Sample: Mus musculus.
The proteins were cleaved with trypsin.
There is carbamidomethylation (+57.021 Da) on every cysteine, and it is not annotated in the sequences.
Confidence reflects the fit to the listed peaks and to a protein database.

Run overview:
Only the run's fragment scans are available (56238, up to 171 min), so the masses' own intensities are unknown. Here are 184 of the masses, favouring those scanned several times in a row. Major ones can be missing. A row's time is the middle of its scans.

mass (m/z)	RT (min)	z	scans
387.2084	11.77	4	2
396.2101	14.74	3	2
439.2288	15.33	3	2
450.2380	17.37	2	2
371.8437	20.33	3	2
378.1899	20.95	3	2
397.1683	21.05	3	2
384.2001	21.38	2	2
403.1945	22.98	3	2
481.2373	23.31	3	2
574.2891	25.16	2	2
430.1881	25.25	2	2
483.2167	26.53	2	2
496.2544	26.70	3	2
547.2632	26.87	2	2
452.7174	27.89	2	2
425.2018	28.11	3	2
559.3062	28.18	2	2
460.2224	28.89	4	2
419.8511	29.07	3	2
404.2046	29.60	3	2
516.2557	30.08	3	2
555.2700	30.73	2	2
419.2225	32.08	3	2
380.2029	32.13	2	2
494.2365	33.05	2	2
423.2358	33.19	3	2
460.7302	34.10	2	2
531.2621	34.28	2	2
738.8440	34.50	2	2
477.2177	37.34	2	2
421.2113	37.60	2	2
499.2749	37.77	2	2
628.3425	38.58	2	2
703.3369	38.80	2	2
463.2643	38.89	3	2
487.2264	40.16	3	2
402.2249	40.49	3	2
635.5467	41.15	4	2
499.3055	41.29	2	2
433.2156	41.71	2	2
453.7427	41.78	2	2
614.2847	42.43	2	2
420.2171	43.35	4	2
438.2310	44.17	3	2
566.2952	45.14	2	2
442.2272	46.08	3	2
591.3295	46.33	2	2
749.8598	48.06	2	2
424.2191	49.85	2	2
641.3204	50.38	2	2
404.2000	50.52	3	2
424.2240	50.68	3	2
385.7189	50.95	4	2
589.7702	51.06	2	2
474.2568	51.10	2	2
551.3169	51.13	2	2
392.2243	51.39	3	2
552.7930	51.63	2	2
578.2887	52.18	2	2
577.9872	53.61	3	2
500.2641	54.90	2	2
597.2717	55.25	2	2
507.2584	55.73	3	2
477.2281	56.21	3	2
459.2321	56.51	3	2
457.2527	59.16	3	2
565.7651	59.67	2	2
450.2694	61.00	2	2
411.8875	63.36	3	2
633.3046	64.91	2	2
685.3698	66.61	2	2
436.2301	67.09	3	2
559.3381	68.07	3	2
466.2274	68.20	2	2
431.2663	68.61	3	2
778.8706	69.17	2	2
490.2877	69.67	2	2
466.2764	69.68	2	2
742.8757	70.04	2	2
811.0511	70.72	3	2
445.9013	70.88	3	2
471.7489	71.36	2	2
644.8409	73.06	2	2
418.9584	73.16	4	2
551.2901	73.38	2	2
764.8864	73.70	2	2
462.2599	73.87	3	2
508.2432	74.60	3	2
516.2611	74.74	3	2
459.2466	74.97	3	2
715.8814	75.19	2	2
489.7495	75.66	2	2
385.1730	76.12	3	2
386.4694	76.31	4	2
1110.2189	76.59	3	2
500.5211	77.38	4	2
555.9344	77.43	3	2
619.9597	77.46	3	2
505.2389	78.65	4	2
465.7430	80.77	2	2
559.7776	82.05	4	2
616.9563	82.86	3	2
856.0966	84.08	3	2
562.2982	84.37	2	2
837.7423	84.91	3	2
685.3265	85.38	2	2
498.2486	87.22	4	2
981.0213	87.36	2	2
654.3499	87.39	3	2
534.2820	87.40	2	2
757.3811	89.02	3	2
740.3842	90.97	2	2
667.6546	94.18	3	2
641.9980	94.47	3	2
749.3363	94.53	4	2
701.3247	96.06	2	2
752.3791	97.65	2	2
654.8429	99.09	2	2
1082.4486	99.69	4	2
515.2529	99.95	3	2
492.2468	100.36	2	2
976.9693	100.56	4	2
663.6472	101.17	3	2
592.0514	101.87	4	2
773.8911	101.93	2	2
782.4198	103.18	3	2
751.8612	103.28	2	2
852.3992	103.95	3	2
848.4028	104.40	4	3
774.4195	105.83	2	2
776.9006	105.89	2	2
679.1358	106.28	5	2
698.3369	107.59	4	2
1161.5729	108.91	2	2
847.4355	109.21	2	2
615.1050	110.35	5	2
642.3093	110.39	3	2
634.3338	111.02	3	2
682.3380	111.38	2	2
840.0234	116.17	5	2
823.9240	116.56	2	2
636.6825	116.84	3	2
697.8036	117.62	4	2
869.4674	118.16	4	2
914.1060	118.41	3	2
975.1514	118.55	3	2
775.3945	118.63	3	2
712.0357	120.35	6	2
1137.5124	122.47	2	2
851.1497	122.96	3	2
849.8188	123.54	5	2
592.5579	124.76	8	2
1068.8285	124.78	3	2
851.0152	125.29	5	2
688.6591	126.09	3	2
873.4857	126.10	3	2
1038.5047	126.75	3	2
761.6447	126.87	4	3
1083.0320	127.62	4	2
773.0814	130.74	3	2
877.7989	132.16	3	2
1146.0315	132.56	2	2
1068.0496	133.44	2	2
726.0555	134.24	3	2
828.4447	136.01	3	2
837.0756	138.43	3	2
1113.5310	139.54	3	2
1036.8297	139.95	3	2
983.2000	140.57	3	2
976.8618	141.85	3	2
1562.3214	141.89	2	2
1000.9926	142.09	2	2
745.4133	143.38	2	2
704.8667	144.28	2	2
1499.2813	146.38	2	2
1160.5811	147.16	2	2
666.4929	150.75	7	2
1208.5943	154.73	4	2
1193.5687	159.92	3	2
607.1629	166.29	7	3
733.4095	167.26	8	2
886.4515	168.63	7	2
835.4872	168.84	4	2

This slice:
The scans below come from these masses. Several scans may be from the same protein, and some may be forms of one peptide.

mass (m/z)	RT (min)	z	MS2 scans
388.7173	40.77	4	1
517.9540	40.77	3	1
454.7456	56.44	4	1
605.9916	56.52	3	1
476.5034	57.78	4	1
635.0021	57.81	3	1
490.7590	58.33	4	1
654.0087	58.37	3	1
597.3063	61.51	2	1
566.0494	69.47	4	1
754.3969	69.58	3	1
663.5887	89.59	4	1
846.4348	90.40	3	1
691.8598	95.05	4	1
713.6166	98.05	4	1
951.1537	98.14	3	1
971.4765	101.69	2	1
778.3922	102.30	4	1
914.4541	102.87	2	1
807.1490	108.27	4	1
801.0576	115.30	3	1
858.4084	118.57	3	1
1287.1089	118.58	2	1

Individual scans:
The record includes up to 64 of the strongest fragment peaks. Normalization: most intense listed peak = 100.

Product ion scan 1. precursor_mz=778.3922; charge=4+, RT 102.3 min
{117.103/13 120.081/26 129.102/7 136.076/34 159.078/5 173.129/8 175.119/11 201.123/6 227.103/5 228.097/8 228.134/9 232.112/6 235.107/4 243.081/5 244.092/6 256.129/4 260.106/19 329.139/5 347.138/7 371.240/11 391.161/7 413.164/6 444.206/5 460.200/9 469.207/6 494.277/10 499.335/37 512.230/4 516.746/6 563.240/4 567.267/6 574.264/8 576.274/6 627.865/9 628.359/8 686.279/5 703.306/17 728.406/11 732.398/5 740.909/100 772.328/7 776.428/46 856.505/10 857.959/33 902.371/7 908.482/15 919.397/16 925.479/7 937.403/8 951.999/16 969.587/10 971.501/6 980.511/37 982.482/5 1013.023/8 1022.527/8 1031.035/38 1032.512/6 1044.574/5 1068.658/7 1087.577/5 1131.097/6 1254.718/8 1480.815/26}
Ion assignments: 175.119 -> y1+ | 371.240 -> y3+ | 499.335 -> y4+ | 728.406 -> y6+ | 856.505 -> y7+ | 969.587 -> y8+ | 1068.658 -> y9+ | 1254.718 -> y11+ | 627.865 -> y11++ | 1480.815 -> y13+ | 740.909 -> y13++ | 494.277 -> y13+++ | 776.428 -> y14++ | 857.959 -> y15++ | 908.482 -> y16++ | 951.999 -> y17++ | 980.511 -> y18++ | 1031.035 -> y19++ | 1087.577 -> y20++ | 1131.097 -> y21++ | 260.106 -> b2+ | 347.138 -> b3+ | 574.264 -> b5+ | 703.306 -> b6+ | 937.403 -> b8+ | 732.398 -> y13-NH3++ | 971.501 -> y18-H2O++ | 1022.527 -> y19-NH3++ | 686.279 -> b6-NH3+ | 919.397 -> b8-H2O+ | 232.112 -> a2+ | 159.078 -> internal TG | 173.129 -> internal SL-CO | 201.123 -> internal SL | 227.103 -> internal PE | 228.134 -> internal LN | 235.107 -> internal FS | 244.092 -> internal NE | 391.161 -> internal NEF | 413.164 -> internal PEGE | 444.206 -> internal SLNE | 120.081 -> immonium F | 136.076 -> immonium Y
Match: VCSLNEFSITGSTYAPEGEVLKNDKPVR [99%]
Protein: Sarcoplasmic/endoplasmic reticulum calcium ATPase 1 (Atp2a1, Q8R429)

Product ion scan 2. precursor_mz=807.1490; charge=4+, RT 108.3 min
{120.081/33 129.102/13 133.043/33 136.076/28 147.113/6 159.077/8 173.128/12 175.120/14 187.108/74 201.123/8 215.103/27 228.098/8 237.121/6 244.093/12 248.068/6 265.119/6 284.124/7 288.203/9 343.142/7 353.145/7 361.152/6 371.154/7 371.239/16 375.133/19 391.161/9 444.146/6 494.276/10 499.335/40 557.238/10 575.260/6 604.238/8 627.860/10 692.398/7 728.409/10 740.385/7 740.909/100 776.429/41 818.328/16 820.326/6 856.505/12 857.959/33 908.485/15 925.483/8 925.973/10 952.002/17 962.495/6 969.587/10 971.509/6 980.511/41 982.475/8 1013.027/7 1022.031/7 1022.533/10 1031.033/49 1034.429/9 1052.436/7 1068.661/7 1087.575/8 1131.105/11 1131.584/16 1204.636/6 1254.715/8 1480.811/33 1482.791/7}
Against scan 1, the neutral mass is about 115.03 Da heavier. The peaks in common include that scan's y14++, y15++, y16++, y17++, y18++, y19++, y20++ and y21++. Shifted by that mass: that scan's b2+ to 375.133 (b3+ here), b6+ to 818.328 (b7+ here), b8+ to 1052.436 (b9+ here).
Ion assignments: 175.120 -> y1+ | 371.239 -> y3+ | 499.335 -> y4+ | 728.409 -> y6+ | 856.505 -> y7+ | 969.587 -> y8+ | 1068.661 -> y9+ | 1254.715 -> y11+ | 627.860 -> y11++ | 1480.811 -> y13+ | 740.909 -> y13++ | 494.276 -> y13+++ | 776.429 -> y14++ | 857.959 -> y15++ | 908.485 -> y16++ | 952.002 -> y17++ | 980.511 -> y18++ | 1031.033 -> y19++ | 1087.575 -> y20++ | 1131.105 -> y21++ | 1204.636 -> y22++ | 215.103 -> b2+ | 375.133 -> b3+ | 818.328 -> b7+ | 1052.436 -> b9+ | 971.509 -> y18-H2O++ | 1022.031 -> y19-H2O++ | 1022.533 -> y19-NH3++ | 557.238 -> b5-H2O+ | 1034.429 -> b9-H2O+ | 187.108 -> a2+ | 159.077 -> internal TG | 173.128 -> internal SL-CO | 201.123 -> internal SL | 237.121 -> internal TY-CO | 244.093 -> internal NE | 248.068 -> internal CS | 265.119 -> internal TY | 284.124 -> internal PEG | 343.142 -> internal CSL-H2O | 361.152 -> internal CSL | 391.161 -> internal NEF | 120.081 -> immonium F | 133.043 -> immonium C(cam) | 136.076 -> immonium Y
Match: DVCSLNEFSITGSTYAPEGEVLKNDKPVR [99%]
Protein: Sarcoplasmic/endoplasmic reticulum calcium ATPase 1 (Atp2a1, Q8R429)

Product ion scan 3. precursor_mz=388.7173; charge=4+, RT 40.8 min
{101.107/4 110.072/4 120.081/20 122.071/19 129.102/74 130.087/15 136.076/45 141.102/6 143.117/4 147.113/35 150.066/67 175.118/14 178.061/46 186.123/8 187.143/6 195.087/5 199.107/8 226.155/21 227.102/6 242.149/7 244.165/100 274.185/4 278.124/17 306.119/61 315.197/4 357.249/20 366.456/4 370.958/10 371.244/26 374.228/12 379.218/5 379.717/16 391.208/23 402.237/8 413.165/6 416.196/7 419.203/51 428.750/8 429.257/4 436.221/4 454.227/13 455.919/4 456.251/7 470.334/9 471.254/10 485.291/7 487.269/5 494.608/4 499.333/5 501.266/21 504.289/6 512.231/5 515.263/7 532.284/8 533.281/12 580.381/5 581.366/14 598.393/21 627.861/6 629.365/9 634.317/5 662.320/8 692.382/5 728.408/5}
Compared with scan 1, this peptide measures about 1558.70 Da lighter. The peaks in common include that scan's y1+, y3+, y4+, y6+ and y11++.
Ion assignments: 175.118 -> y1+ | 274.185 -> y2+ | 371.244 -> y3+ | 186.123 -> y3++ | 499.333 -> y4+ | 728.408 -> y6+ | 428.750 -> y7++ | 485.291 -> y8++ | 627.861 -> y11++ | 692.382 -> y12++ | 370.958 -> y13++++ | 141.102 -> a2+ | 101.107 -> immonium K
Match: APEGEVLKNDKPVR [90%]
Protein: Sarcoplasmic/endoplasmic reticulum calcium ATPase 1 (Atp2a1, Q8R429)

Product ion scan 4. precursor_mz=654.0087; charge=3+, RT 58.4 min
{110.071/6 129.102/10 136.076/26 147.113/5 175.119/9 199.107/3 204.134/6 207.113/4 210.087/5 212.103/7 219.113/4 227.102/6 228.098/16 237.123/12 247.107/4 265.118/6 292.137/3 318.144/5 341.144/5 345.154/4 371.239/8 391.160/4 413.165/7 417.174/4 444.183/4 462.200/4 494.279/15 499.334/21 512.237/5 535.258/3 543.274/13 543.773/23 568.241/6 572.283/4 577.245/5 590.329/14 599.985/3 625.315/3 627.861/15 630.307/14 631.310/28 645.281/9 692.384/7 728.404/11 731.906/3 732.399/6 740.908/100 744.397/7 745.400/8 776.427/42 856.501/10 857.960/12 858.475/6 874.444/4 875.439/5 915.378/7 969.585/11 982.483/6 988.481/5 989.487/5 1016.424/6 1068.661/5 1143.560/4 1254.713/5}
Relative to scan 3, this peptide measures about 408.16 Da heavier. The peaks in common include that scan's y1+, y3+, y4+, y6+, y11++ and y12++.
Ion assignments: 175.119 -> y1+ | 371.239 -> y3+ | 499.334 -> y4+ | 728.404 -> y6+ | 856.501 -> y7+ | 969.585 -> y8+ | 1254.713 -> y11+ | 627.861 -> y11++ | 692.384 -> y12++ | 740.908 -> y13++ | 776.427 -> y14++ | 857.960 -> y15++ | 731.906 -> y13-H2O++ | 732.399 -> y13-NH3++ | 228.098 -> b3-H2O+ | 391.160 -> b4-H2O+ | 462.200 -> b5-H2O+ | 199.107 -> internal PE-CO | 227.102 -> internal PE | 237.123 -> internal TY-CO | 247.107 -> internal TY-H2O | 265.118 -> internal TY | 413.165 -> internal PEGE | 512.237 -> internal PEGEV | 625.315 -> internal PEGEVL | 136.076 -> immonium Y
Match: GSTYAPEGEVLKNDKPVR [99%]
Protein: Sarcoplasmic/endoplasmic reticulum calcium ATPase 1 (Atp2a1, Q8R429)

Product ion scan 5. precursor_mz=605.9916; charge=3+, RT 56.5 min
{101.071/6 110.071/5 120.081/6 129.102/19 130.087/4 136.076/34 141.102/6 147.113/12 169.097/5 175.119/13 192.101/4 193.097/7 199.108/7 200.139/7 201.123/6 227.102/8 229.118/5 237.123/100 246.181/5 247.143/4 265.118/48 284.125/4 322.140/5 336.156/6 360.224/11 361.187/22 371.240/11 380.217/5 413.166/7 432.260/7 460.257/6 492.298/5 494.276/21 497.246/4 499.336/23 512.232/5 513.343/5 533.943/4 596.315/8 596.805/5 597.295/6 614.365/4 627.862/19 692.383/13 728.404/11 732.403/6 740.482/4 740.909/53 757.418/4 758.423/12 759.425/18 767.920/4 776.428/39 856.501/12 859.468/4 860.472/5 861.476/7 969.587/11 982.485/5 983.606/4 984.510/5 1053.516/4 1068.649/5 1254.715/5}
Against scan 4, this peptide measures about 144.05 Da lighter. Shared peaks include scan 4's y6+, y7+, y8+, y11+, y11++, y12++, y13++ and y14++.
Ion assignments: 175.119 -> y1+ | 371.240 -> y3+ | 499.336 -> y4+ | 614.365 -> y5+ | 728.404 -> y6+ | 856.501 -> y7+ | 969.587 -> y8+ | 1068.649 -> y9+ | 1254.715 -> y11+ | 627.862 -> y11++ | 692.383 -> y12++ | 740.909 -> y13++ | 494.276 -> y13+++ | 776.428 -> y14++ | 265.118 -> b2+ | 336.156 -> b3+ | 732.403 -> y13-NH3++ | 767.920 -> y14-NH3++ | 237.123 -> a2+ | 141.102 -> internal AP-CO | 169.097 -> internal AP | 199.108 -> internal PE-CO | 201.123 -> internal EV-CO | 227.102 -> internal PE | 229.118 -> internal EV | 284.125 -> internal PEG | 413.166 -> internal PEGE | 512.232 -> internal PEGEV | 136.076 -> immonium Y
Match: TYAPEGEVLKNDKPVR [99%]
Protein: Sarcoplasmic/endoplasmic reticulum calcium ATPase 1 (Atp2a1, Q8R429)

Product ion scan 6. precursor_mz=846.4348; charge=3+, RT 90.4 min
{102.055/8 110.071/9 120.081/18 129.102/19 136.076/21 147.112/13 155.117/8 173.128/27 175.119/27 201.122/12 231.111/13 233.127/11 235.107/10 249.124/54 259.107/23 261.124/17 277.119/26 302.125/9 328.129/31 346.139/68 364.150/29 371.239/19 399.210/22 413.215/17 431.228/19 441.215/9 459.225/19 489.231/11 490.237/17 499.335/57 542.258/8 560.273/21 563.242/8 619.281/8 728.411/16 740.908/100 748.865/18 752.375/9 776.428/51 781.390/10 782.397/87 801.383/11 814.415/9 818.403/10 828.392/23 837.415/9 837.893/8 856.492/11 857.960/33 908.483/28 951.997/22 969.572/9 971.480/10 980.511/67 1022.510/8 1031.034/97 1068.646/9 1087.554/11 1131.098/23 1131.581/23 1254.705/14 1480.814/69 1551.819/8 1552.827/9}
Against scan 1, this peptide measures about 573.26 Da lighter. The peaks in common include scan 1's y13++, y14++, y15++, y16++, y17++, y18++, y19++ and y21++. Shifted by that mass: scan 1's b8+ to 364.150 (b3+ here).
Ion assignments: 175.119 -> y1+ | 371.239 -> y3+ | 499.335 -> y4+ | 728.411 -> y6+ | 856.492 -> y7+ | 969.572 -> y8+ | 1068.646 -> y9+ | 1254.705 -> y11+ | 1480.814 -> y13+ | 740.908 -> y13++ | 776.428 -> y14++ | 857.960 -> y15++ | 908.483 -> y16++ | 951.997 -> y17++ | 980.511 -> y18++ | 1031.034 -> y19++ | 1131.098 -> y21++ | 277.119 -> b2+ | 364.150 -> b3+ | 1022.510 -> y19-NH3++ | 259.107 -> b2-H2O+ | 346.139 -> b3-H2O+ | 459.225 -> b4-H2O+ | 560.273 -> b5-H2O+ | 102.055 -> a1+ | 249.124 -> a2+ | 173.128 -> internal SI-CO | 201.122 -> internal SI | 235.107 -> internal FS | 120.081 -> immonium F | 136.076 -> immonium Y
Match: EFSITGSTYAPEGEVLKNDKPVR [99%]
Protein: Sarcoplasmic/endoplasmic reticulum calcium ATPase 1 (Atp2a1, Q8R429)

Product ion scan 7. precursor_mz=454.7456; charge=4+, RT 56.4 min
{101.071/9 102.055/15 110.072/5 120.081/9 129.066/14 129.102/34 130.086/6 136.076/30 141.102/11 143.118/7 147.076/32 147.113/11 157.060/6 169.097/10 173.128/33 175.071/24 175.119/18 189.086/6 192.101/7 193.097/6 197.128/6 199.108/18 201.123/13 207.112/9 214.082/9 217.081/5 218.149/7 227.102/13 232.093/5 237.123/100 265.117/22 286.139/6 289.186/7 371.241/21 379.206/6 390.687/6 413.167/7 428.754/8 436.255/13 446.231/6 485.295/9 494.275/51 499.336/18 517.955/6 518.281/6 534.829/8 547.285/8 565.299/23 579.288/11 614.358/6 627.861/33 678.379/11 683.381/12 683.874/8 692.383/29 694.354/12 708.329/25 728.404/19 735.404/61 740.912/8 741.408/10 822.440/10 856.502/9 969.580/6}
Same neutral mass as scan 5, at another charge and at about the same time. Recurring here: scan 5's y5+, y6+, y7+, y8+, y11++, y12++, y13++ and y13+++.
Ion assignments: 175.119 -> y1+ | 371.241 -> y3+ | 499.336 -> y4+ | 614.358 -> y5+ | 728.404 -> y6+ | 856.502 -> y7+ | 428.754 -> y7++ | 969.580 -> y8+ | 485.295 -> y8++ | 534.829 -> y9++ | 627.861 -> y11++ | 692.383 -> y12++ | 740.912 -> y13++ | 494.275 -> y13+++ | 517.955 -> y14+++ | 265.117 -> b2+ | 683.381 -> y12-H2O++ | 683.874 -> y12-NH3++ | 237.123 -> a2+ | 141.102 -> internal AP-CO | 169.097 -> internal AP | 197.128 -> internal PV | 199.108 -> internal PE-CO | 227.102 -> internal PE | 286.139 -> internal GEV | 413.167 -> internal PEGE | 102.055 -> immonium E | 136.076 -> immonium Y | 741.408 -> y13++ 13C
Match: TYAPEGEVLKNDKPVR [99%]
Protein: Sarcoplasmic/endoplasmic reticulum calcium ATPase 1 (Atp2a1, Q8R429)

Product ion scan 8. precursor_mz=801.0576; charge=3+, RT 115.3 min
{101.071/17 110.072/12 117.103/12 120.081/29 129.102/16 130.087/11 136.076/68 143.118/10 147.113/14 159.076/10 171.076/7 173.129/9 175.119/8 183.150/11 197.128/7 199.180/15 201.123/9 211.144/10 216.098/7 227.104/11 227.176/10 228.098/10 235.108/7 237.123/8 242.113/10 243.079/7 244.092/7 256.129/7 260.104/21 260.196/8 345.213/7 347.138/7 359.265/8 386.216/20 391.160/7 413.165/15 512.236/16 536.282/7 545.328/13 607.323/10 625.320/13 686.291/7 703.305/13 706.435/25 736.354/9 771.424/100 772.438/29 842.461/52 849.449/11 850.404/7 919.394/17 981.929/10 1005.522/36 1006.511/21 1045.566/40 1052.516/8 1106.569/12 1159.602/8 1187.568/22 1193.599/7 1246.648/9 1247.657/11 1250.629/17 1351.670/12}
Compared with scan 1, the neutral mass is about 709.39 Da lighter. Shared peaks include that scan's b2+, b3+ and b6+. Shifted by that mass: scan 1's y7+ to 147.113 (y1+ here), y8+ to 260.196 (y2+ here), y9+ to 359.265 (y3+ here), y11+ to 545.328 (y5+ here), y13+ to 771.424 (y7+ here).
Ion assignments: 147.113 -> y1+ | 260.196 -> y2+ | 359.265 -> y3+ | 545.328 -> y5+ | 771.424 -> y7+ | 386.216 -> y7++ | 842.461 -> y8+ | 1005.522 -> y9+ | 1106.569 -> y10+ | 1193.599 -> y11+ | 1250.629 -> y12+ | 1351.670 -> y13+ | 260.104 -> b2+ | 347.138 -> b3+ | 703.305 -> b6+ | 129.102 -> y1-H2O+ | 130.087 -> y1-NH3+ | 919.394 -> b8-H2O+ | 159.076 -> internal TG | 173.129 -> internal SL-CO | 201.123 -> internal SL | 216.098 -> internal NE-CO | 227.104 -> internal PE | 235.108 -> internal FS | 244.092 -> internal NE | 391.160 -> internal NEF | 413.165 -> internal PEGE | 512.236 -> internal PEGEV | 625.320 -> internal PEGEVL | 120.081 -> immonium F | 136.076 -> immonium Y
Match: VCSLNEFSITGSTYAPEGEVLK [99%]
Protein: Sarcoplasmic/endoplasmic reticulum calcium ATPase 1 (Atp2a1, Q8R429)

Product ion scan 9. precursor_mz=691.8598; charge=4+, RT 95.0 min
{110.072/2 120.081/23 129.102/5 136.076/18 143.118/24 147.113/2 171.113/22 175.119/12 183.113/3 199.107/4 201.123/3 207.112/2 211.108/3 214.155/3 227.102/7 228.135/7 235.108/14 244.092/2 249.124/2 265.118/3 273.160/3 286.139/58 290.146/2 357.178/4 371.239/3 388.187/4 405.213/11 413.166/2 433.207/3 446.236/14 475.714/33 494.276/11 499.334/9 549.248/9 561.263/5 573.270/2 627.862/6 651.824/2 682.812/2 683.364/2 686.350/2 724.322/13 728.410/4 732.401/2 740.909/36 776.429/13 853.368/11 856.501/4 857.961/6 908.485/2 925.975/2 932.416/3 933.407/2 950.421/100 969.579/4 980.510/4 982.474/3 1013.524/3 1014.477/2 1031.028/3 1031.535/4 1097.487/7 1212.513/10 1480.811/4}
Relative to scan 6, this peptide measures about 227.13 Da heavier. Recurring here: that scan's y8+, y13+, y13++, y14++, y15++, y16++, y18++ and y19++.
Ion assignments: 175.119 -> y1+ | 371.239 -> y3+ | 499.334 -> y4+ | 728.410 -> y6+ | 856.501 -> y7+ | 969.579 -> y8+ | 627.862 -> y11++ | 1480.811 -> y13+ | 740.909 -> y13++ | 494.276 -> y13+++ | 776.429 -> y14++ | 857.961 -> y15++ | 908.485 -> y16++ | 980.510 -> y18++ | 1031.028 -> y19++ | 228.135 -> b2+ | 357.178 -> b3+ | 732.401 -> y13-NH3++ | 211.108 -> b2-NH3+ | 573.270 -> b5-H2O+ | 686.350 -> b6-H2O+ | 286.139 -> internal GEV | 413.166 -> internal PEGE | 433.207 -> internal TYAP | 120.081 -> immonium F | 136.076 -> immonium Y | 1031.535 -> y19++ 13C
Match: LNEFSITGSTYAPEGEVLKNDKPVR [99%]
Protein: Sarcoplasmic/endoplasmic reticulum calcium ATPase 1 (Atp2a1, Q8R429)

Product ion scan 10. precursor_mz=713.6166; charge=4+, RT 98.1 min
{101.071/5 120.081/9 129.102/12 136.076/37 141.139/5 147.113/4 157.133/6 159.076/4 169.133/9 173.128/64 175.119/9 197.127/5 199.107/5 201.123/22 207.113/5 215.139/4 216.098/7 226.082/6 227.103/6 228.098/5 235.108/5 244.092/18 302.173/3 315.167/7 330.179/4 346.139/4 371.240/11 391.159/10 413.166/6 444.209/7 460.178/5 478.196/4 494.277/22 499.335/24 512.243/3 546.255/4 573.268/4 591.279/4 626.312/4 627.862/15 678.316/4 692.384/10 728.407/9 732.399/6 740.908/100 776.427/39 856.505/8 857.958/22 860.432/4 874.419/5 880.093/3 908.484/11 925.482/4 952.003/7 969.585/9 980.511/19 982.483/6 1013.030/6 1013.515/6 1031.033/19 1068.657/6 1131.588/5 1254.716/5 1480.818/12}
Compared with scan 9, this peptide measures about 87.03 Da heavier. Shared peaks include scan 9's y13+, y13++, y13+++, y14++, y15++, y16++, y18++ and y19++. Shifted by that mass: scan 9's b2+ to 315.167 (b3+ here), b3+ to 444.209 (b4+ here).
Ion assignments: 175.119 -> y1+ | 371.240 -> y3+ | 499.335 -> y4+ | 728.407 -> y6+ | 856.505 -> y7+ | 969.585 -> y8+ | 1068.657 -> y9+ | 1254.716 -> y11+ | 627.862 -> y11++ | 692.384 -> y12++ | 1480.818 -> y13+ | 740.908 -> y13++ | 494.277 -> y13+++ | 776.427 -> y14++ | 857.958 -> y15++ | 908.484 -> y16++ | 952.003 -> y17++ | 980.511 -> y18++ | 1031.033 -> y19++ | 201.123 -> b2+ | 315.167 -> b3+ | 444.209 -> b4+ | 591.279 -> b5+ | 678.316 -> b6+ | 732.399 -> y13-NH3++ | 573.268 -> b5-H2O+ | 173.128 -> a2+ | 159.076 -> internal TG | 169.133 -> internal PV-CO | 197.127 -> internal PV | 199.107 -> internal PE-CO | 207.113 -> internal FS-CO | 215.139 -> internal IT | 216.098 -> internal NE-CO | 226.082 -> internal NE-H2O | 227.103 -> internal PE | 235.108 -> internal FS | 244.092 -> internal NE | 302.173 -> internal SIT | 391.159 -> internal NEF | 413.166 -> internal PEGE | 478.196 -> internal NEFS | 120.081 -> immonium F | 136.076 -> immonium Y
Match: SLNEFSITGSTYAPEGEVLKNDKPVR [99%]
Protein: Sarcoplasmic/endoplasmic reticulum calcium ATPase 1 (Atp2a1, Q8R429)

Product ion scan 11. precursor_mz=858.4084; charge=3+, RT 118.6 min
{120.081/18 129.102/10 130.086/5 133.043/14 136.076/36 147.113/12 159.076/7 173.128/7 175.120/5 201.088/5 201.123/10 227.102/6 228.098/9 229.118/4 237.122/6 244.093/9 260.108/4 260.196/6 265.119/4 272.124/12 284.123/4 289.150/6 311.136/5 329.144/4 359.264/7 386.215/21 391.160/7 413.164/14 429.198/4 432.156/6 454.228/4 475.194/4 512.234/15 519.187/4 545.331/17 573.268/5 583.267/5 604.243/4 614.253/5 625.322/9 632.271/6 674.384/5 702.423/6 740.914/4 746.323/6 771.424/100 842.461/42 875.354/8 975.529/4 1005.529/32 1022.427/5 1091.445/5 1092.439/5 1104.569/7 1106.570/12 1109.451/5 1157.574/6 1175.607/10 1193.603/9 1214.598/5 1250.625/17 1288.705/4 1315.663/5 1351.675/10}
Relative to scan 8, this peptide measures about 172.05 Da heavier. Shared peaks include that scan's y7+, y7++, y8+, y9+, y10+, y11+, y12+ and y13+. Moved by the same mass: that scan's b2+ to 432.156 (b4+ here), b3+ to 519.187 (b5+ here), b6+ to 875.354 (b8+ here).
Ion assignments: 147.113 -> y1+ | 260.196 -> y2+ | 359.264 -> y3+ | 545.331 -> y5+ | 771.424 -> y7+ | 386.215 -> y7++ | 842.461 -> y8+ | 1005.529 -> y9+ | 1106.570 -> y10+ | 1193.603 -> y11+ | 1250.625 -> y12+ | 1351.675 -> y13+ | 272.124 -> b3+ | 432.156 -> b4+ | 519.187 -> b5+ | 632.271 -> b6+ | 875.354 -> b8+ | 1022.427 -> b9+ | 1109.451 -> b10+ | 129.102 -> y1-H2O+ | 130.086 -> y1-NH3+ | 1091.445 -> b10-H2O+ | 1092.439 -> b10-NH3+ | 159.076 -> internal TG | 173.128 -> internal SL-CO | 201.123 -> internal SL | 227.102 -> internal PE | 229.118 -> internal EV | 237.122 -> internal TY-CO | 244.093 -> internal NE | 260.108 -> internal VC | 265.119 -> internal TY | 284.123 -> internal PEG | 391.160 -> internal NEF | 413.164 -> internal PEGE | 475.194 -> internal CSLN | 512.234 -> internal PEGEV | 625.322 -> internal PEGEVL | 120.081 -> immonium F | 133.043 -> immonium C(cam) | 136.076 -> immonium Y
Match: GDVCSLNEFSITGSTYAPEGEVLK [99%]
Protein: Sarcoplasmic/endoplasmic reticulum calcium ATPase 1 (Atp2a1, Q8R429)

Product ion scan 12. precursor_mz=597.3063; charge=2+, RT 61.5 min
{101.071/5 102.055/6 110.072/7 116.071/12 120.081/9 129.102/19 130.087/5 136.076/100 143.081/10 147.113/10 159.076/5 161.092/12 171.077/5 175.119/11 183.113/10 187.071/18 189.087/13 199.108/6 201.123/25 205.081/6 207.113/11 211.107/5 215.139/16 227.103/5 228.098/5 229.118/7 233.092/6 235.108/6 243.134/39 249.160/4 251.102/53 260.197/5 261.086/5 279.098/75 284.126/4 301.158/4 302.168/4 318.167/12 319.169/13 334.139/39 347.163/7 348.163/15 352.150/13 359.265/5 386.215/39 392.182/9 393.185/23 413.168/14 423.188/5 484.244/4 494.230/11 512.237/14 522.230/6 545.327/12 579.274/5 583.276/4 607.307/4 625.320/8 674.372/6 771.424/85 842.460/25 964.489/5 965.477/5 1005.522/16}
Compared with scan 8, this peptide measures about 1207.55 Da lighter. The peaks in common include scan 8's y1+, y2+, y3+, y5+, y7+, y7++, y8+ and y9+.
Ion assignments: 147.113 -> y1+ | 260.197 -> y2+ | 359.265 -> y3+ | 545.327 -> y5+ | 674.372 -> y6+ | 771.424 -> y7+ | 386.215 -> y7++ | 842.460 -> y8+ | 1005.522 -> y9+ | 189.087 -> b2+ | 352.150 -> b3+ | 423.188 -> b4+ | 129.102 -> y1-H2O+ | 130.087 -> y1-NH3+ | 171.077 -> b2-H2O+ | 334.139 -> b3-H2O+ | 161.092 -> a2+ | 159.076 -> internal EG-CO | 187.071 -> internal EG | 199.108 -> internal PE-CO | 201.123 -> internal EV-CO | 207.113 -> internal YA-CO | 211.107 -> internal EV-H2O | 227.103 -> internal PE | 229.118 -> internal EV | 235.108 -> internal YA | 284.126 -> internal PEG | 413.168 -> internal PEGE | 512.237 -> internal PEGEV | 625.320 -> internal PEGEVL | 102.055 -> immonium E | 136.076 -> immonium Y
Match: STYAPEGEVLK [99%]
Protein: Sarcoplasmic/endoplasmic reticulum calcium ATPase 1 (Atp2a1, Q8R429)

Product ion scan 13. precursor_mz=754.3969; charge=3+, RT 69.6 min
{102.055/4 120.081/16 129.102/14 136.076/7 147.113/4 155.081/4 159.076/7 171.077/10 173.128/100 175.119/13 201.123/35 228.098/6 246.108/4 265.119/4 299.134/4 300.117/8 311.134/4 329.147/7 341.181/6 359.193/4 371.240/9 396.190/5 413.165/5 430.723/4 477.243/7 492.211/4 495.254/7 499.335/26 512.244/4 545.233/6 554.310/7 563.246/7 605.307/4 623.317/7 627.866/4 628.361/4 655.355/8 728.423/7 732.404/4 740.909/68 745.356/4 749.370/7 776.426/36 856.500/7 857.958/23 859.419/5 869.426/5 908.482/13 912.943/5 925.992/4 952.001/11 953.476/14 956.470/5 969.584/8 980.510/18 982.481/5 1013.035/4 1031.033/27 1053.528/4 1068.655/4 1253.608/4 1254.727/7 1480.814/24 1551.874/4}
Against scan 6, the neutral mass is about 276.11 Da lighter. Shared peaks include scan 6's y13+, y13++, y14++, y15++, y16++, y17++, y18++ and y19++.
Ion assignments: 175.119 -> y1+ | 371.240 -> y3+ | 499.335 -> y4+ | 856.500 -> y7+ | 969.584 -> y8+ | 1068.655 -> y9+ | 1254.727 -> y11+ | 627.866 -> y11++ | 1480.814 -> y13+ | 740.909 -> y13++ | 776.426 -> y14++ | 857.958 -> y15++ | 908.482 -> y16++ | 952.001 -> y17++ | 980.510 -> y18++ | 1031.033 -> y19++ | 201.123 -> b2+ | 359.193 -> b4+ | 341.181 -> b4-H2O+ | 173.128 -> a2+ | 159.076 -> internal TG | 228.098 -> internal TGS-H2O | 246.108 -> internal TGS | 265.119 -> internal TY | 413.165 -> internal PEGE | 102.055 -> immonium E | 136.076 -> immonium Y
Match: SITGSTYAPEGEVLKNDKPVR [99%]
Protein: Sarcoplasmic/endoplasmic reticulum calcium ATPase 1 (Atp2a1, Q8R429)

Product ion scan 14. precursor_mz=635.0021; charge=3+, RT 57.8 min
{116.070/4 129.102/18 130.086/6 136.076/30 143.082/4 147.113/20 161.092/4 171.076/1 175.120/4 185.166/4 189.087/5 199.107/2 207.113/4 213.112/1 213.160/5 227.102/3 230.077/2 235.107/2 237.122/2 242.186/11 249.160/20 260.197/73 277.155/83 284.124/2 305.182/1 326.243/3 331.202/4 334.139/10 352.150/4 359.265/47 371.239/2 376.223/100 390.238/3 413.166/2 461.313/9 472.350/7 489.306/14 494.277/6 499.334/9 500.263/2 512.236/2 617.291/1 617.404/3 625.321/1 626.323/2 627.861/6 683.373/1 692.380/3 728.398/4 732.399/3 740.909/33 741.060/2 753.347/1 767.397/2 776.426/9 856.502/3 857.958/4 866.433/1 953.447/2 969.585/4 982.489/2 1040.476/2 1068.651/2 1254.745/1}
Compared with scan 4, this peptide measures about 57.02 Da lighter. Shared peaks include scan 4's y6+, y7+, y8+, y11++, y12++, y13++, y14++ and y15++.
Ion assignments: 175.120 -> y1+ | 371.239 -> y3+ | 499.334 -> y4+ | 728.398 -> y6+ | 856.502 -> y7+ | 969.585 -> y8+ | 1068.651 -> y9+ | 627.861 -> y11++ | 692.380 -> y12++ | 740.909 -> y13++ | 776.426 -> y14++ | 857.958 -> y15++ | 189.087 -> b2+ | 352.150 -> b3+ | 683.373 -> y12-H2O++ | 732.399 -> y13-NH3++ | 171.076 -> b2-H2O+ | 334.139 -> b3-H2O+ | 161.092 -> a2+ | 284.124 -> internal PEG | 413.166 -> internal PEGE | 512.236 -> internal PEGEV | 625.321 -> internal PEGEVL | 136.076 -> immonium Y
Match: STYAPEGEVLKNDKPVR [99%]
Protein: Sarcoplasmic/endoplasmic reticulum calcium ATPase 1 (Atp2a1, Q8R429)

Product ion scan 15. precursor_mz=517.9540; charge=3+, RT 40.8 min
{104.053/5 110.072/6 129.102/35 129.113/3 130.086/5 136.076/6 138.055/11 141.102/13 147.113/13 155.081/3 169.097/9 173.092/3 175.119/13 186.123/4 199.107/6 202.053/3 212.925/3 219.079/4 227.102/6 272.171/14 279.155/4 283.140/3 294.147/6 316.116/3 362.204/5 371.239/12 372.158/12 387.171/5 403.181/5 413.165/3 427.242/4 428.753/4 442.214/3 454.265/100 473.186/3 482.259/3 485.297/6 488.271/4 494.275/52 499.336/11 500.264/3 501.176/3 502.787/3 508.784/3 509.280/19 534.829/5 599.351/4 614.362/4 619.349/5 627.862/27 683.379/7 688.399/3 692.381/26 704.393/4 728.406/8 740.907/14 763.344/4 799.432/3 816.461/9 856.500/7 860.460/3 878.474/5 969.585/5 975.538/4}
Same neutral mass as scan 3, in a different charge state and at about the same time. Recurring here: that scan's y3+, y3++, y4+, y6+, y7++, y8++, y11++ and y12++.
Ion assignments: 175.119 -> y1+ | 371.239 -> y3+ | 186.123 -> y3++ | 499.336 -> y4+ | 614.362 -> y5+ | 728.406 -> y6+ | 856.500 -> y7+ | 428.753 -> y7++ | 969.585 -> y8+ | 485.297 -> y8++ | 534.829 -> y9++ | 599.351 -> y10++ | 627.862 -> y11++ | 692.381 -> y12++ | 740.907 -> y13++ | 494.275 -> y13+++ | 169.097 -> b2+ | 619.349 -> y11-NH3++ | 683.379 -> y12-H2O++ | 141.102 -> a2+ | 316.116 -> internal EGE | 413.165 -> internal PEGE | 129.113 -> immonium R
Match: APEGEVLKNDKPVR [99%]
Protein: Sarcoplasmic/endoplasmic reticulum calcium ATPase 1 (Atp2a1, Q8R429)

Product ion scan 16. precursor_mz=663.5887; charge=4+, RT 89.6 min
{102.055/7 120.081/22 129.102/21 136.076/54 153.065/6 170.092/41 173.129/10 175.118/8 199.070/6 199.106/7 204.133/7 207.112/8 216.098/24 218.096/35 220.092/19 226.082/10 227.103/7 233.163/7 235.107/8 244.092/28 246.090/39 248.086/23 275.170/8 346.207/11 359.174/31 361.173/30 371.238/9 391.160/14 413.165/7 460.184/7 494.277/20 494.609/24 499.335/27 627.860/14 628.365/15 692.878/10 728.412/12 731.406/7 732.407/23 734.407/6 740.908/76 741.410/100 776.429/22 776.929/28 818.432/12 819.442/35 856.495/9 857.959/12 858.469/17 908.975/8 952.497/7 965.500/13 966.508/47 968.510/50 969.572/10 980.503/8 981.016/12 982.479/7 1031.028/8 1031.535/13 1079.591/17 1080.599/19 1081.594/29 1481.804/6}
Against scan 9, this peptide measures about 113.08 Da lighter. Recurring here: scan 9's y8+, y11++, y13++, y13+++, y14++, y15++, y18++ and y19++. Shifted by that mass: that scan's b3+ to 244.092 (b2+ here).
Ion assignments: 175.118 -> y1+ | 371.238 -> y3+ | 499.335 -> y4+ | 728.412 -> y6+ | 856.495 -> y7+ | 969.572 -> y8+ | 627.860 -> y11++ | 740.908 -> y13++ | 494.277 -> y13+++ | 776.429 -> y14++ | 857.959 -> y15++ | 980.503 -> y18++ | 1031.028 -> y19++ | 244.092 -> b2+ | 391.160 -> b3+ | 732.407 -> y13-NH3++ | 226.082 -> b2-H2O+ | 460.184 -> b4-H2O+ | 216.098 -> a2+ | 413.165 -> internal PEGE | 102.055 -> immonium E | 120.081 -> immonium F | 136.076 -> immonium Y | 494.609 -> y13+++ 13C | 628.365 -> y11++ 13C | 741.410 -> y13++ 13C | 776.929 -> y14++ 13C | 1031.535 -> y19++ 13C
Match: NEFSITGSTYAPEGEVLKNDKPVR [99%]
Protein: Sarcoplasmic/endoplasmic reticulum calcium ATPase 1 (Atp2a1, Q8R429)

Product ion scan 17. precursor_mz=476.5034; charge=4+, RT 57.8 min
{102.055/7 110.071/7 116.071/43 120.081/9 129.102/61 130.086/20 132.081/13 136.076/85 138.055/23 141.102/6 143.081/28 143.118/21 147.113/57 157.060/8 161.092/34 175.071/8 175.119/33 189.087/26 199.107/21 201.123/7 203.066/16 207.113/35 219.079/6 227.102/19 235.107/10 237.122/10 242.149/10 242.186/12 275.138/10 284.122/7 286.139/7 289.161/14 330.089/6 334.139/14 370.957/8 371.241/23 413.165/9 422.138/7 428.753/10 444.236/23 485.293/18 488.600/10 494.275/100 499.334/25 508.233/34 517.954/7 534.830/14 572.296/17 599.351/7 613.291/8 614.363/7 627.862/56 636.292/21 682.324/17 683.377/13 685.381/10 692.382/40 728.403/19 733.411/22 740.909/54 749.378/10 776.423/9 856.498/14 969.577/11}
Same neutral mass as scan 14, at another charge and at about the same time. The peaks in common include scan 14's y4+, y6+, y7+, y8+, y11++, y12++, y13++ and y14++.
Ion assignments: 175.119 -> y1+ | 371.241 -> y3+ | 499.334 -> y4+ | 614.363 -> y5+ | 728.403 -> y6+ | 856.498 -> y7+ | 428.753 -> y7++ | 969.577 -> y8+ | 485.293 -> y8++ | 534.830 -> y9++ | 599.351 -> y10++ | 627.862 -> y11++ | 692.382 -> y12++ | 740.909 -> y13++ | 494.275 -> y13+++ | 776.423 -> y14++ | 517.954 -> y14+++ | 189.087 -> b2+ | 683.377 -> y12-H2O++ | 334.139 -> b3-H2O+ | 161.092 -> a2+ | 199.107 -> internal PE-CO | 207.113 -> internal YA-CO | 227.102 -> internal PE | 235.107 -> internal YA | 242.186 -> internal LK | 284.122 -> internal PEG | 286.139 -> internal GEV | 413.165 -> internal PEGE | 102.055 -> immonium E | 136.076 -> immonium Y
Match: STYAPEGEVLKNDKPVR [99%]
Protein: Sarcoplasmic/endoplasmic reticulum calcium ATPase 1 (Atp2a1, Q8R429)

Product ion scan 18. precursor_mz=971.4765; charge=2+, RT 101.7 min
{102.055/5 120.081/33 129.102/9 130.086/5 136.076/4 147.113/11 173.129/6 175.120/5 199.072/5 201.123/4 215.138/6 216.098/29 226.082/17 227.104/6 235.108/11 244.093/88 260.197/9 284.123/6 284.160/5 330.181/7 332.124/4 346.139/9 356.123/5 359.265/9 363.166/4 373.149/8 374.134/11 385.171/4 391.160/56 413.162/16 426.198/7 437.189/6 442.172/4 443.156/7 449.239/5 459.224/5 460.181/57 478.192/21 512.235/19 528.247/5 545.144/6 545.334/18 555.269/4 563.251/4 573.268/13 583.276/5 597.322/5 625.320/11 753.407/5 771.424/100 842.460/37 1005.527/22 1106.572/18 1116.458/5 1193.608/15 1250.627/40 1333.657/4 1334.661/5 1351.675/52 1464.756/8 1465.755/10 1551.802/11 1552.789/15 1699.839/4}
Compared with scan 8, this peptide measures about 459.21 Da lighter. The peaks in common include scan 8's y5+, y7+, y8+, y9+, y10+, y11+, y12+ and y13+. Moved by the same mass: that scan's b6+ to 244.093 (b2+ here).
Ion assignments: 147.113 -> y1+ | 260.197 -> y2+ | 359.265 -> y3+ | 545.334 -> y5+ | 771.424 -> y7+ | 842.460 -> y8+ | 1005.527 -> y9+ | 1106.572 -> y10+ | 1193.608 -> y11+ | 1250.627 -> y12+ | 1351.675 -> y13+ | 1464.756 -> y14+ | 1551.802 -> y15+ | 244.093 -> b2+ | 391.160 -> b3+ | 478.192 -> b4+ | 129.102 -> y1-H2O+ | 130.086 -> y1-NH3+ | 753.407 -> y7-H2O+ | 1333.657 -> y13-H2O+ | 226.082 -> b2-H2O+ | 373.149 -> b3-H2O+ | 374.134 -> b3-NH3+ | 460.181 -> b4-H2O+ | 573.268 -> b5-H2O+ | 216.098 -> a2+ | 363.166 -> a3+ | 173.129 -> internal SI-CO | 201.123 -> internal SI | 215.138 -> internal IT | 227.104 -> internal PE | 235.108 -> internal FS | 284.123 -> internal PEG | 449.239 -> internal FSIT | 512.235 -> internal PEGEV | 625.320 -> internal PEGEVL | 102.055 -> immonium E | 120.081 -> immonium F | 136.076 -> immonium Y | 1334.661 -> y13-H2O+ 13C | 1465.755 -> y14+ 13C
Match: NEFSITGSTYAPEGEVLK [99%]
Protein: Sarcoplasmic/endoplasmic reticulum calcium ATPase 1 (Atp2a1, Q8R429)

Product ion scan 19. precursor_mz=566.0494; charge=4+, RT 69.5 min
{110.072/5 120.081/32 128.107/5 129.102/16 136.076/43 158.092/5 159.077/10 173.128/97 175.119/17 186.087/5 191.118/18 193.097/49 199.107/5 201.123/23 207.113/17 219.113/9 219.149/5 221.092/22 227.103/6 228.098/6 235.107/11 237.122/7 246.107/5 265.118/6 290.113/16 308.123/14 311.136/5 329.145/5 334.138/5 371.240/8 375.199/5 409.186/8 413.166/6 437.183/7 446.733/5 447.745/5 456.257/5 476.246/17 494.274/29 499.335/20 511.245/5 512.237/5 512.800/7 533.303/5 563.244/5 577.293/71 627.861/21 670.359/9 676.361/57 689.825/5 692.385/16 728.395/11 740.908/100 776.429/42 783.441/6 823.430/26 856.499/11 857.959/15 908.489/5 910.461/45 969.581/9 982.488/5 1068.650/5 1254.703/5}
The same neutral mass as scan 13, at another charge and at about the same time. Recurring here: scan 13's y7+, y8+, y9+, y11++, y13++, y14++, y15++ and y16++.
Ion assignments: 175.119 -> y1+ | 371.240 -> y3+ | 499.335 -> y4+ | 856.499 -> y7+ | 969.581 -> y8+ | 1068.650 -> y9+ | 627.861 -> y11++ | 692.385 -> y12++ | 740.908 -> y13++ | 494.274 -> y13+++ | 776.429 -> y14++ | 857.959 -> y15++ | 908.489 -> y16++ | 201.123 -> b2+ | 158.092 -> y1-NH3+ | 173.128 -> a2+ | 159.077 -> internal TG | 199.107 -> internal PE-CO | 207.113 -> internal YA-CO | 227.103 -> internal PE | 228.098 -> internal TGS-H2O | 235.107 -> internal YA | 237.122 -> internal TY-CO | 246.107 -> internal TGS | 265.118 -> internal TY | 413.166 -> internal PEGE | 512.237 -> internal PEGEV | 136.076 -> immonium Y
Match: SITGSTYAPEGEVLKNDKPVR [99%]
Protein: Sarcoplasmic/endoplasmic reticulum calcium ATPase 1 (Atp2a1, Q8R429)

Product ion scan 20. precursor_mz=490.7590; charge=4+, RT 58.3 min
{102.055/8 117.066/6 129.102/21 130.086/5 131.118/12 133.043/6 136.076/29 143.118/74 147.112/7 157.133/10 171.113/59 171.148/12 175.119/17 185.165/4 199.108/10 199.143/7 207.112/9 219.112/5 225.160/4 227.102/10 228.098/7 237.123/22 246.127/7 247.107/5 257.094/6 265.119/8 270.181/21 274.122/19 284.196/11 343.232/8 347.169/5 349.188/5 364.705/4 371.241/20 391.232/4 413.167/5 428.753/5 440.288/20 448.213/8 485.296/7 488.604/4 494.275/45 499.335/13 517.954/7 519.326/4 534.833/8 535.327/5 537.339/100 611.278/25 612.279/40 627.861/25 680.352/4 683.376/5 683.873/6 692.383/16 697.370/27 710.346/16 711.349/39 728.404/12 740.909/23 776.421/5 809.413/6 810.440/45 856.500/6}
The same neutral mass as scan 4, at another charge and at about the same time. Recurring here: scan 4's y3+, y4+, y6+, y7+, y11++, y12++, y13++ and y14++.
Ion assignments: 175.119 -> y1+ | 371.241 -> y3+ | 499.335 -> y4+ | 728.404 -> y6+ | 364.705 -> y6++ | 856.500 -> y7+ | 428.753 -> y7++ | 485.296 -> y8++ | 534.833 -> y9++ | 627.861 -> y11++ | 692.383 -> y12++ | 740.909 -> y13++ | 494.275 -> y13+++ | 776.421 -> y14++ | 517.954 -> y14+++ | 683.376 -> y12-H2O++ | 683.873 -> y12-NH3++ | 228.098 -> b3-H2O+ | 117.066 -> a2+ | 413.167 -> internal PEGE | 102.055 -> immonium E | 136.076 -> immonium Y
Match: GSTYAPEGEVLKNDKPVR [99%]
Protein: Sarcoplasmic/endoplasmic reticulum calcium ATPase 1 (Atp2a1, Q8R429)

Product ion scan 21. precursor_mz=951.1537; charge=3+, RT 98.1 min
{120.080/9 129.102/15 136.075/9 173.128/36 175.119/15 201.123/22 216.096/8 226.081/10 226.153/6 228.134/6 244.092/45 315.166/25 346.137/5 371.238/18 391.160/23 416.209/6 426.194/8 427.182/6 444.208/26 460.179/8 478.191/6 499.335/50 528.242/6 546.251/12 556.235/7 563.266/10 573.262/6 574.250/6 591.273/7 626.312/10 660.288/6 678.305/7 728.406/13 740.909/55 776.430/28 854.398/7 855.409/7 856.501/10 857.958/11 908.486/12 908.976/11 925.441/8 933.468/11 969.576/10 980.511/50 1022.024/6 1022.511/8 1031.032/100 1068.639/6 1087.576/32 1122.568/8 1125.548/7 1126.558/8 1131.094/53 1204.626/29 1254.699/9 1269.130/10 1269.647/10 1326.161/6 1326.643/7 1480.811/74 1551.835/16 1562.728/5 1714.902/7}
The same neutral mass as scan 10, in a different charge state and at about the same time. Shared peaks include scan 10's y11+, y13+, y13++, y14++, y15++, y16++, y18++ and y19++.
Ion assignments: 175.119 -> y1+ | 371.238 -> y3+ | 499.335 -> y4+ | 728.406 -> y6+ | 856.501 -> y7+ | 969.576 -> y8+ | 1068.639 -> y9+ | 1254.699 -> y11+ | 1480.811 -> y13+ | 740.909 -> y13++ | 1551.835 -> y14+ | 776.430 -> y14++ | 1714.902 -> y15+ | 857.958 -> y15++ | 908.486 -> y16++ | 980.511 -> y18++ | 1031.032 -> y19++ | 1087.576 -> y20++ | 1131.094 -> y21++ | 1204.626 -> y22++ | 1269.130 -> y23++ | 1326.161 -> y24++ | 201.123 -> b2+ | 315.166 -> b3+ | 444.208 -> b4+ | 591.273 -> b5+ | 678.305 -> b6+ | 1022.024 -> y19-H2O++ | 1022.511 -> y19-NH3++ | 1122.568 -> y21-NH3++ | 426.194 -> b4-H2O+ | 427.182 -> b4-NH3+ | 573.262 -> b5-H2O+ | 574.250 -> b5-NH3+ | 660.288 -> b6-H2O+ | 173.128 -> a2+ | 216.096 -> internal NE-CO | 226.081 -> internal NE-H2O | 226.153 -> internal KP | 228.134 -> internal LN | 244.092 -> internal NE | 391.160 -> internal NEF | 478.191 -> internal NEFS | 120.080 -> immonium F | 136.075 -> immonium Y
Match: SLNEFSITGSTYAPEGEVLKNDKPVR [99%]
Protein: Sarcoplasmic/endoplasmic reticulum calcium ATPase 1 (Atp2a1, Q8R429)

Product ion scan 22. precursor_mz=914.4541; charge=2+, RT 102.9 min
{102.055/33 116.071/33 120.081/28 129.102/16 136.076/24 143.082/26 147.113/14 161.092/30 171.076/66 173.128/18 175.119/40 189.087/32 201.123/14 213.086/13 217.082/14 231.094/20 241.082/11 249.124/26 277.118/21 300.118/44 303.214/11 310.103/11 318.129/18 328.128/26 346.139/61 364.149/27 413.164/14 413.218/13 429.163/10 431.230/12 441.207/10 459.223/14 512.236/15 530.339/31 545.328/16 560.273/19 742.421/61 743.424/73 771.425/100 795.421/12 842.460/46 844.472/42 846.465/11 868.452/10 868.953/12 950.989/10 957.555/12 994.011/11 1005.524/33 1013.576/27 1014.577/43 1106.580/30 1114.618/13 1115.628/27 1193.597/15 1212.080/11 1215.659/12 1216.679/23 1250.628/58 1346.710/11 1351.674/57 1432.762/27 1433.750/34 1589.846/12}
Relative to scan 18, this peptide measures about 114.04 Da lighter. Shared peaks include scan 18's y5+, y7+, y8+, y9+, y10+, y11+, y12+ and y13+. Moved by the same mass: that scan's b3+ to 277.118 (b2+ here), b4+ to 364.149 (b3+ here).
Ion assignments: 147.113 -> y1+ | 545.328 -> y5+ | 771.425 -> y7+ | 842.460 -> y8+ | 1005.524 -> y9+ | 1106.580 -> y10+ | 1193.597 -> y11+ | 1250.628 -> y12+ | 1351.674 -> y13+ | 277.118 -> b2+ | 364.149 -> b3+ | 129.102 -> y1-H2O+ | 413.218 -> y8-NH3++ | 346.139 -> b3-H2O+ | 459.223 -> b4-H2O+ | 560.273 -> b5-H2O+ | 102.055 -> a1+ | 249.124 -> a2+ | 413.164 -> internal PEGE | 512.236 -> internal PEGEV | 120.081 -> immonium F | 136.076 -> immonium Y
Match: EFSITGSTYAPEGEVLK [99%]
Protein: Sarcoplasmic/endoplasmic reticulum calcium ATPase 1 (Atp2a1, Q8R429)

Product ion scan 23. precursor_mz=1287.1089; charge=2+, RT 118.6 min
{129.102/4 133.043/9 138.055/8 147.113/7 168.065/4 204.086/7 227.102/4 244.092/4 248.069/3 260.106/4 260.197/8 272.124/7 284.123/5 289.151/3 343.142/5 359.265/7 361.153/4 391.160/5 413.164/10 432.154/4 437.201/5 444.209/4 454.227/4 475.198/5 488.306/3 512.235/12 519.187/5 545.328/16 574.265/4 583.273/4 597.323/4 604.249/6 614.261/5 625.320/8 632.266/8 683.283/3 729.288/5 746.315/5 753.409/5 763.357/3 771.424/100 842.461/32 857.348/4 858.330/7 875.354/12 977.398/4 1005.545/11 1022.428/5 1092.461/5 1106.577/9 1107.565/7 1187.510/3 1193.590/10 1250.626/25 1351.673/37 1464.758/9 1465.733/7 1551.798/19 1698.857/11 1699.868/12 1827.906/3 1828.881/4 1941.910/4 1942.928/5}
The same neutral mass as scan 11, in a different charge state and at about the same time. Shared peaks include scan 11's y2+, y3+, y5+, y7+, y8+, y10+, y12+ and y13+.
Ion assignments: 147.113 -> y1+ | 260.197 -> y2+ | 359.265 -> y3+ | 488.306 -> y4+ | 545.328 -> y5+ | 771.424 -> y7+ | 842.461 -> y8+ | 1106.577 -> y10+ | 1250.626 -> y12+ | 1351.673 -> y13+ | 1464.758 -> y14+ | 1551.798 -> y15+ | 1698.857 -> y16+ | 1827.906 -> y17+ | 272.124 -> b3+ | 432.154 -> b4+ | 519.187 -> b5+ | 632.266 -> b6+ | 746.315 -> b7+ | 875.354 -> b8+ | 1022.428 -> b9+ | 129.102 -> y1-H2O+ | 753.409 -> y7-H2O+ | 614.261 -> b6-H2O+ | 729.288 -> b7-NH3+ | 857.348 -> b8-H2O+ | 858.330 -> b8-NH3+ | 227.102 -> internal PE | 244.092 -> internal NE | 248.069 -> internal CS | 260.106 -> internal VC | 284.123 -> internal PEG | 343.142 -> internal CSL-H2O | 361.153 -> internal CSL | 391.160 -> internal NEF | 413.164 -> internal PEGE | 444.209 -> internal SLNE | 475.198 -> internal CSLN | 512.235 -> internal PEGEV | 625.320 -> internal PEGEVL | 133.043 -> immonium C(cam) | 1699.868 -> y16+ 13C
Match: GDVCSLNEFSITGSTYAPEGEVLK [99%]
Protein: Sarcoplasmic/endoplasmic reticulum calcium ATPase 1 (Atp2a1, Q8R429)

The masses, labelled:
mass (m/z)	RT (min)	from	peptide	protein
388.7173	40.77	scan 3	APEGEVLKNDKPVR	Atp2a1
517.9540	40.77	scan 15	APEGEVLKNDKPVR	Atp2a1
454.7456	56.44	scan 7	TYAPEGEVLKNDKPVR	Atp2a1
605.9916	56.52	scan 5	TYAPEGEVLKNDKPVR	Atp2a1
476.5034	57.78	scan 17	STYAPEGEVLKNDKPVR	Atp2a1
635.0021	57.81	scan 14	STYAPEGEVLKNDKPVR	Atp2a1
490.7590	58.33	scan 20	GSTYAPEGEVLKNDKPVR	Atp2a1
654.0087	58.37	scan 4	GSTYAPEGEVLKNDKPVR	Atp2a1
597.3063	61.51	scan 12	STYAPEGEVLK	Atp2a1
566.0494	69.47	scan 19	SITGSTYAPEGEVLKNDKPVR	Atp2a1
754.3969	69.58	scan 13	SITGSTYAPEGEVLKNDKPVR	Atp2a1
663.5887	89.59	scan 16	NEFSITGSTYAPEGEVLKNDKPVR	Atp2a1
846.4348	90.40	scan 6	EFSITGSTYAPEGEVLKNDKPVR	Atp2a1
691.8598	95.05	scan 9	LNEFSITGSTYAPEGEVLKNDKPVR	Atp2a1
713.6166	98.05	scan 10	SLNEFSITGSTYAPEGEVLKNDKPVR	Atp2a1
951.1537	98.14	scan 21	SLNEFSITGSTYAPEGEVLKNDKPVR	Atp2a1
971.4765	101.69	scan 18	NEFSITGSTYAPEGEVLK	Atp2a1
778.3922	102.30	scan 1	VCSLNEFSITGSTYAPEGEVLKNDKPVR	Atp2a1
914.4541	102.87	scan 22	EFSITGSTYAPEGEVLK	Atp2a1
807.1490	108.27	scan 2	DVCSLNEFSITGSTYAPEGEVLKNDKPVR	Atp2a1
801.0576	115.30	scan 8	VCSLNEFSITGSTYAPEGEVLK	Atp2a1
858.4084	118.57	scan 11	GDVCSLNEFSITGSTYAPEGEVLK	Atp2a1
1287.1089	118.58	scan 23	GDVCSLNEFSITGSTYAPEGEVLK	Atp2a1

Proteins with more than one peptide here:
- Scans 1, 2, 3, 4, 5, 6, 7, 8, 9, 10, 11, 12, 13, 14, 15, 16, 17, 18, 19, 20, 21, 22 and 23: 16 peptides of Sarcoplasmic/endoplasmic reticulum calcium ATPase 1 (Atp2a1, Q8R429). These scans cover residues 374-403 of its 994 residues.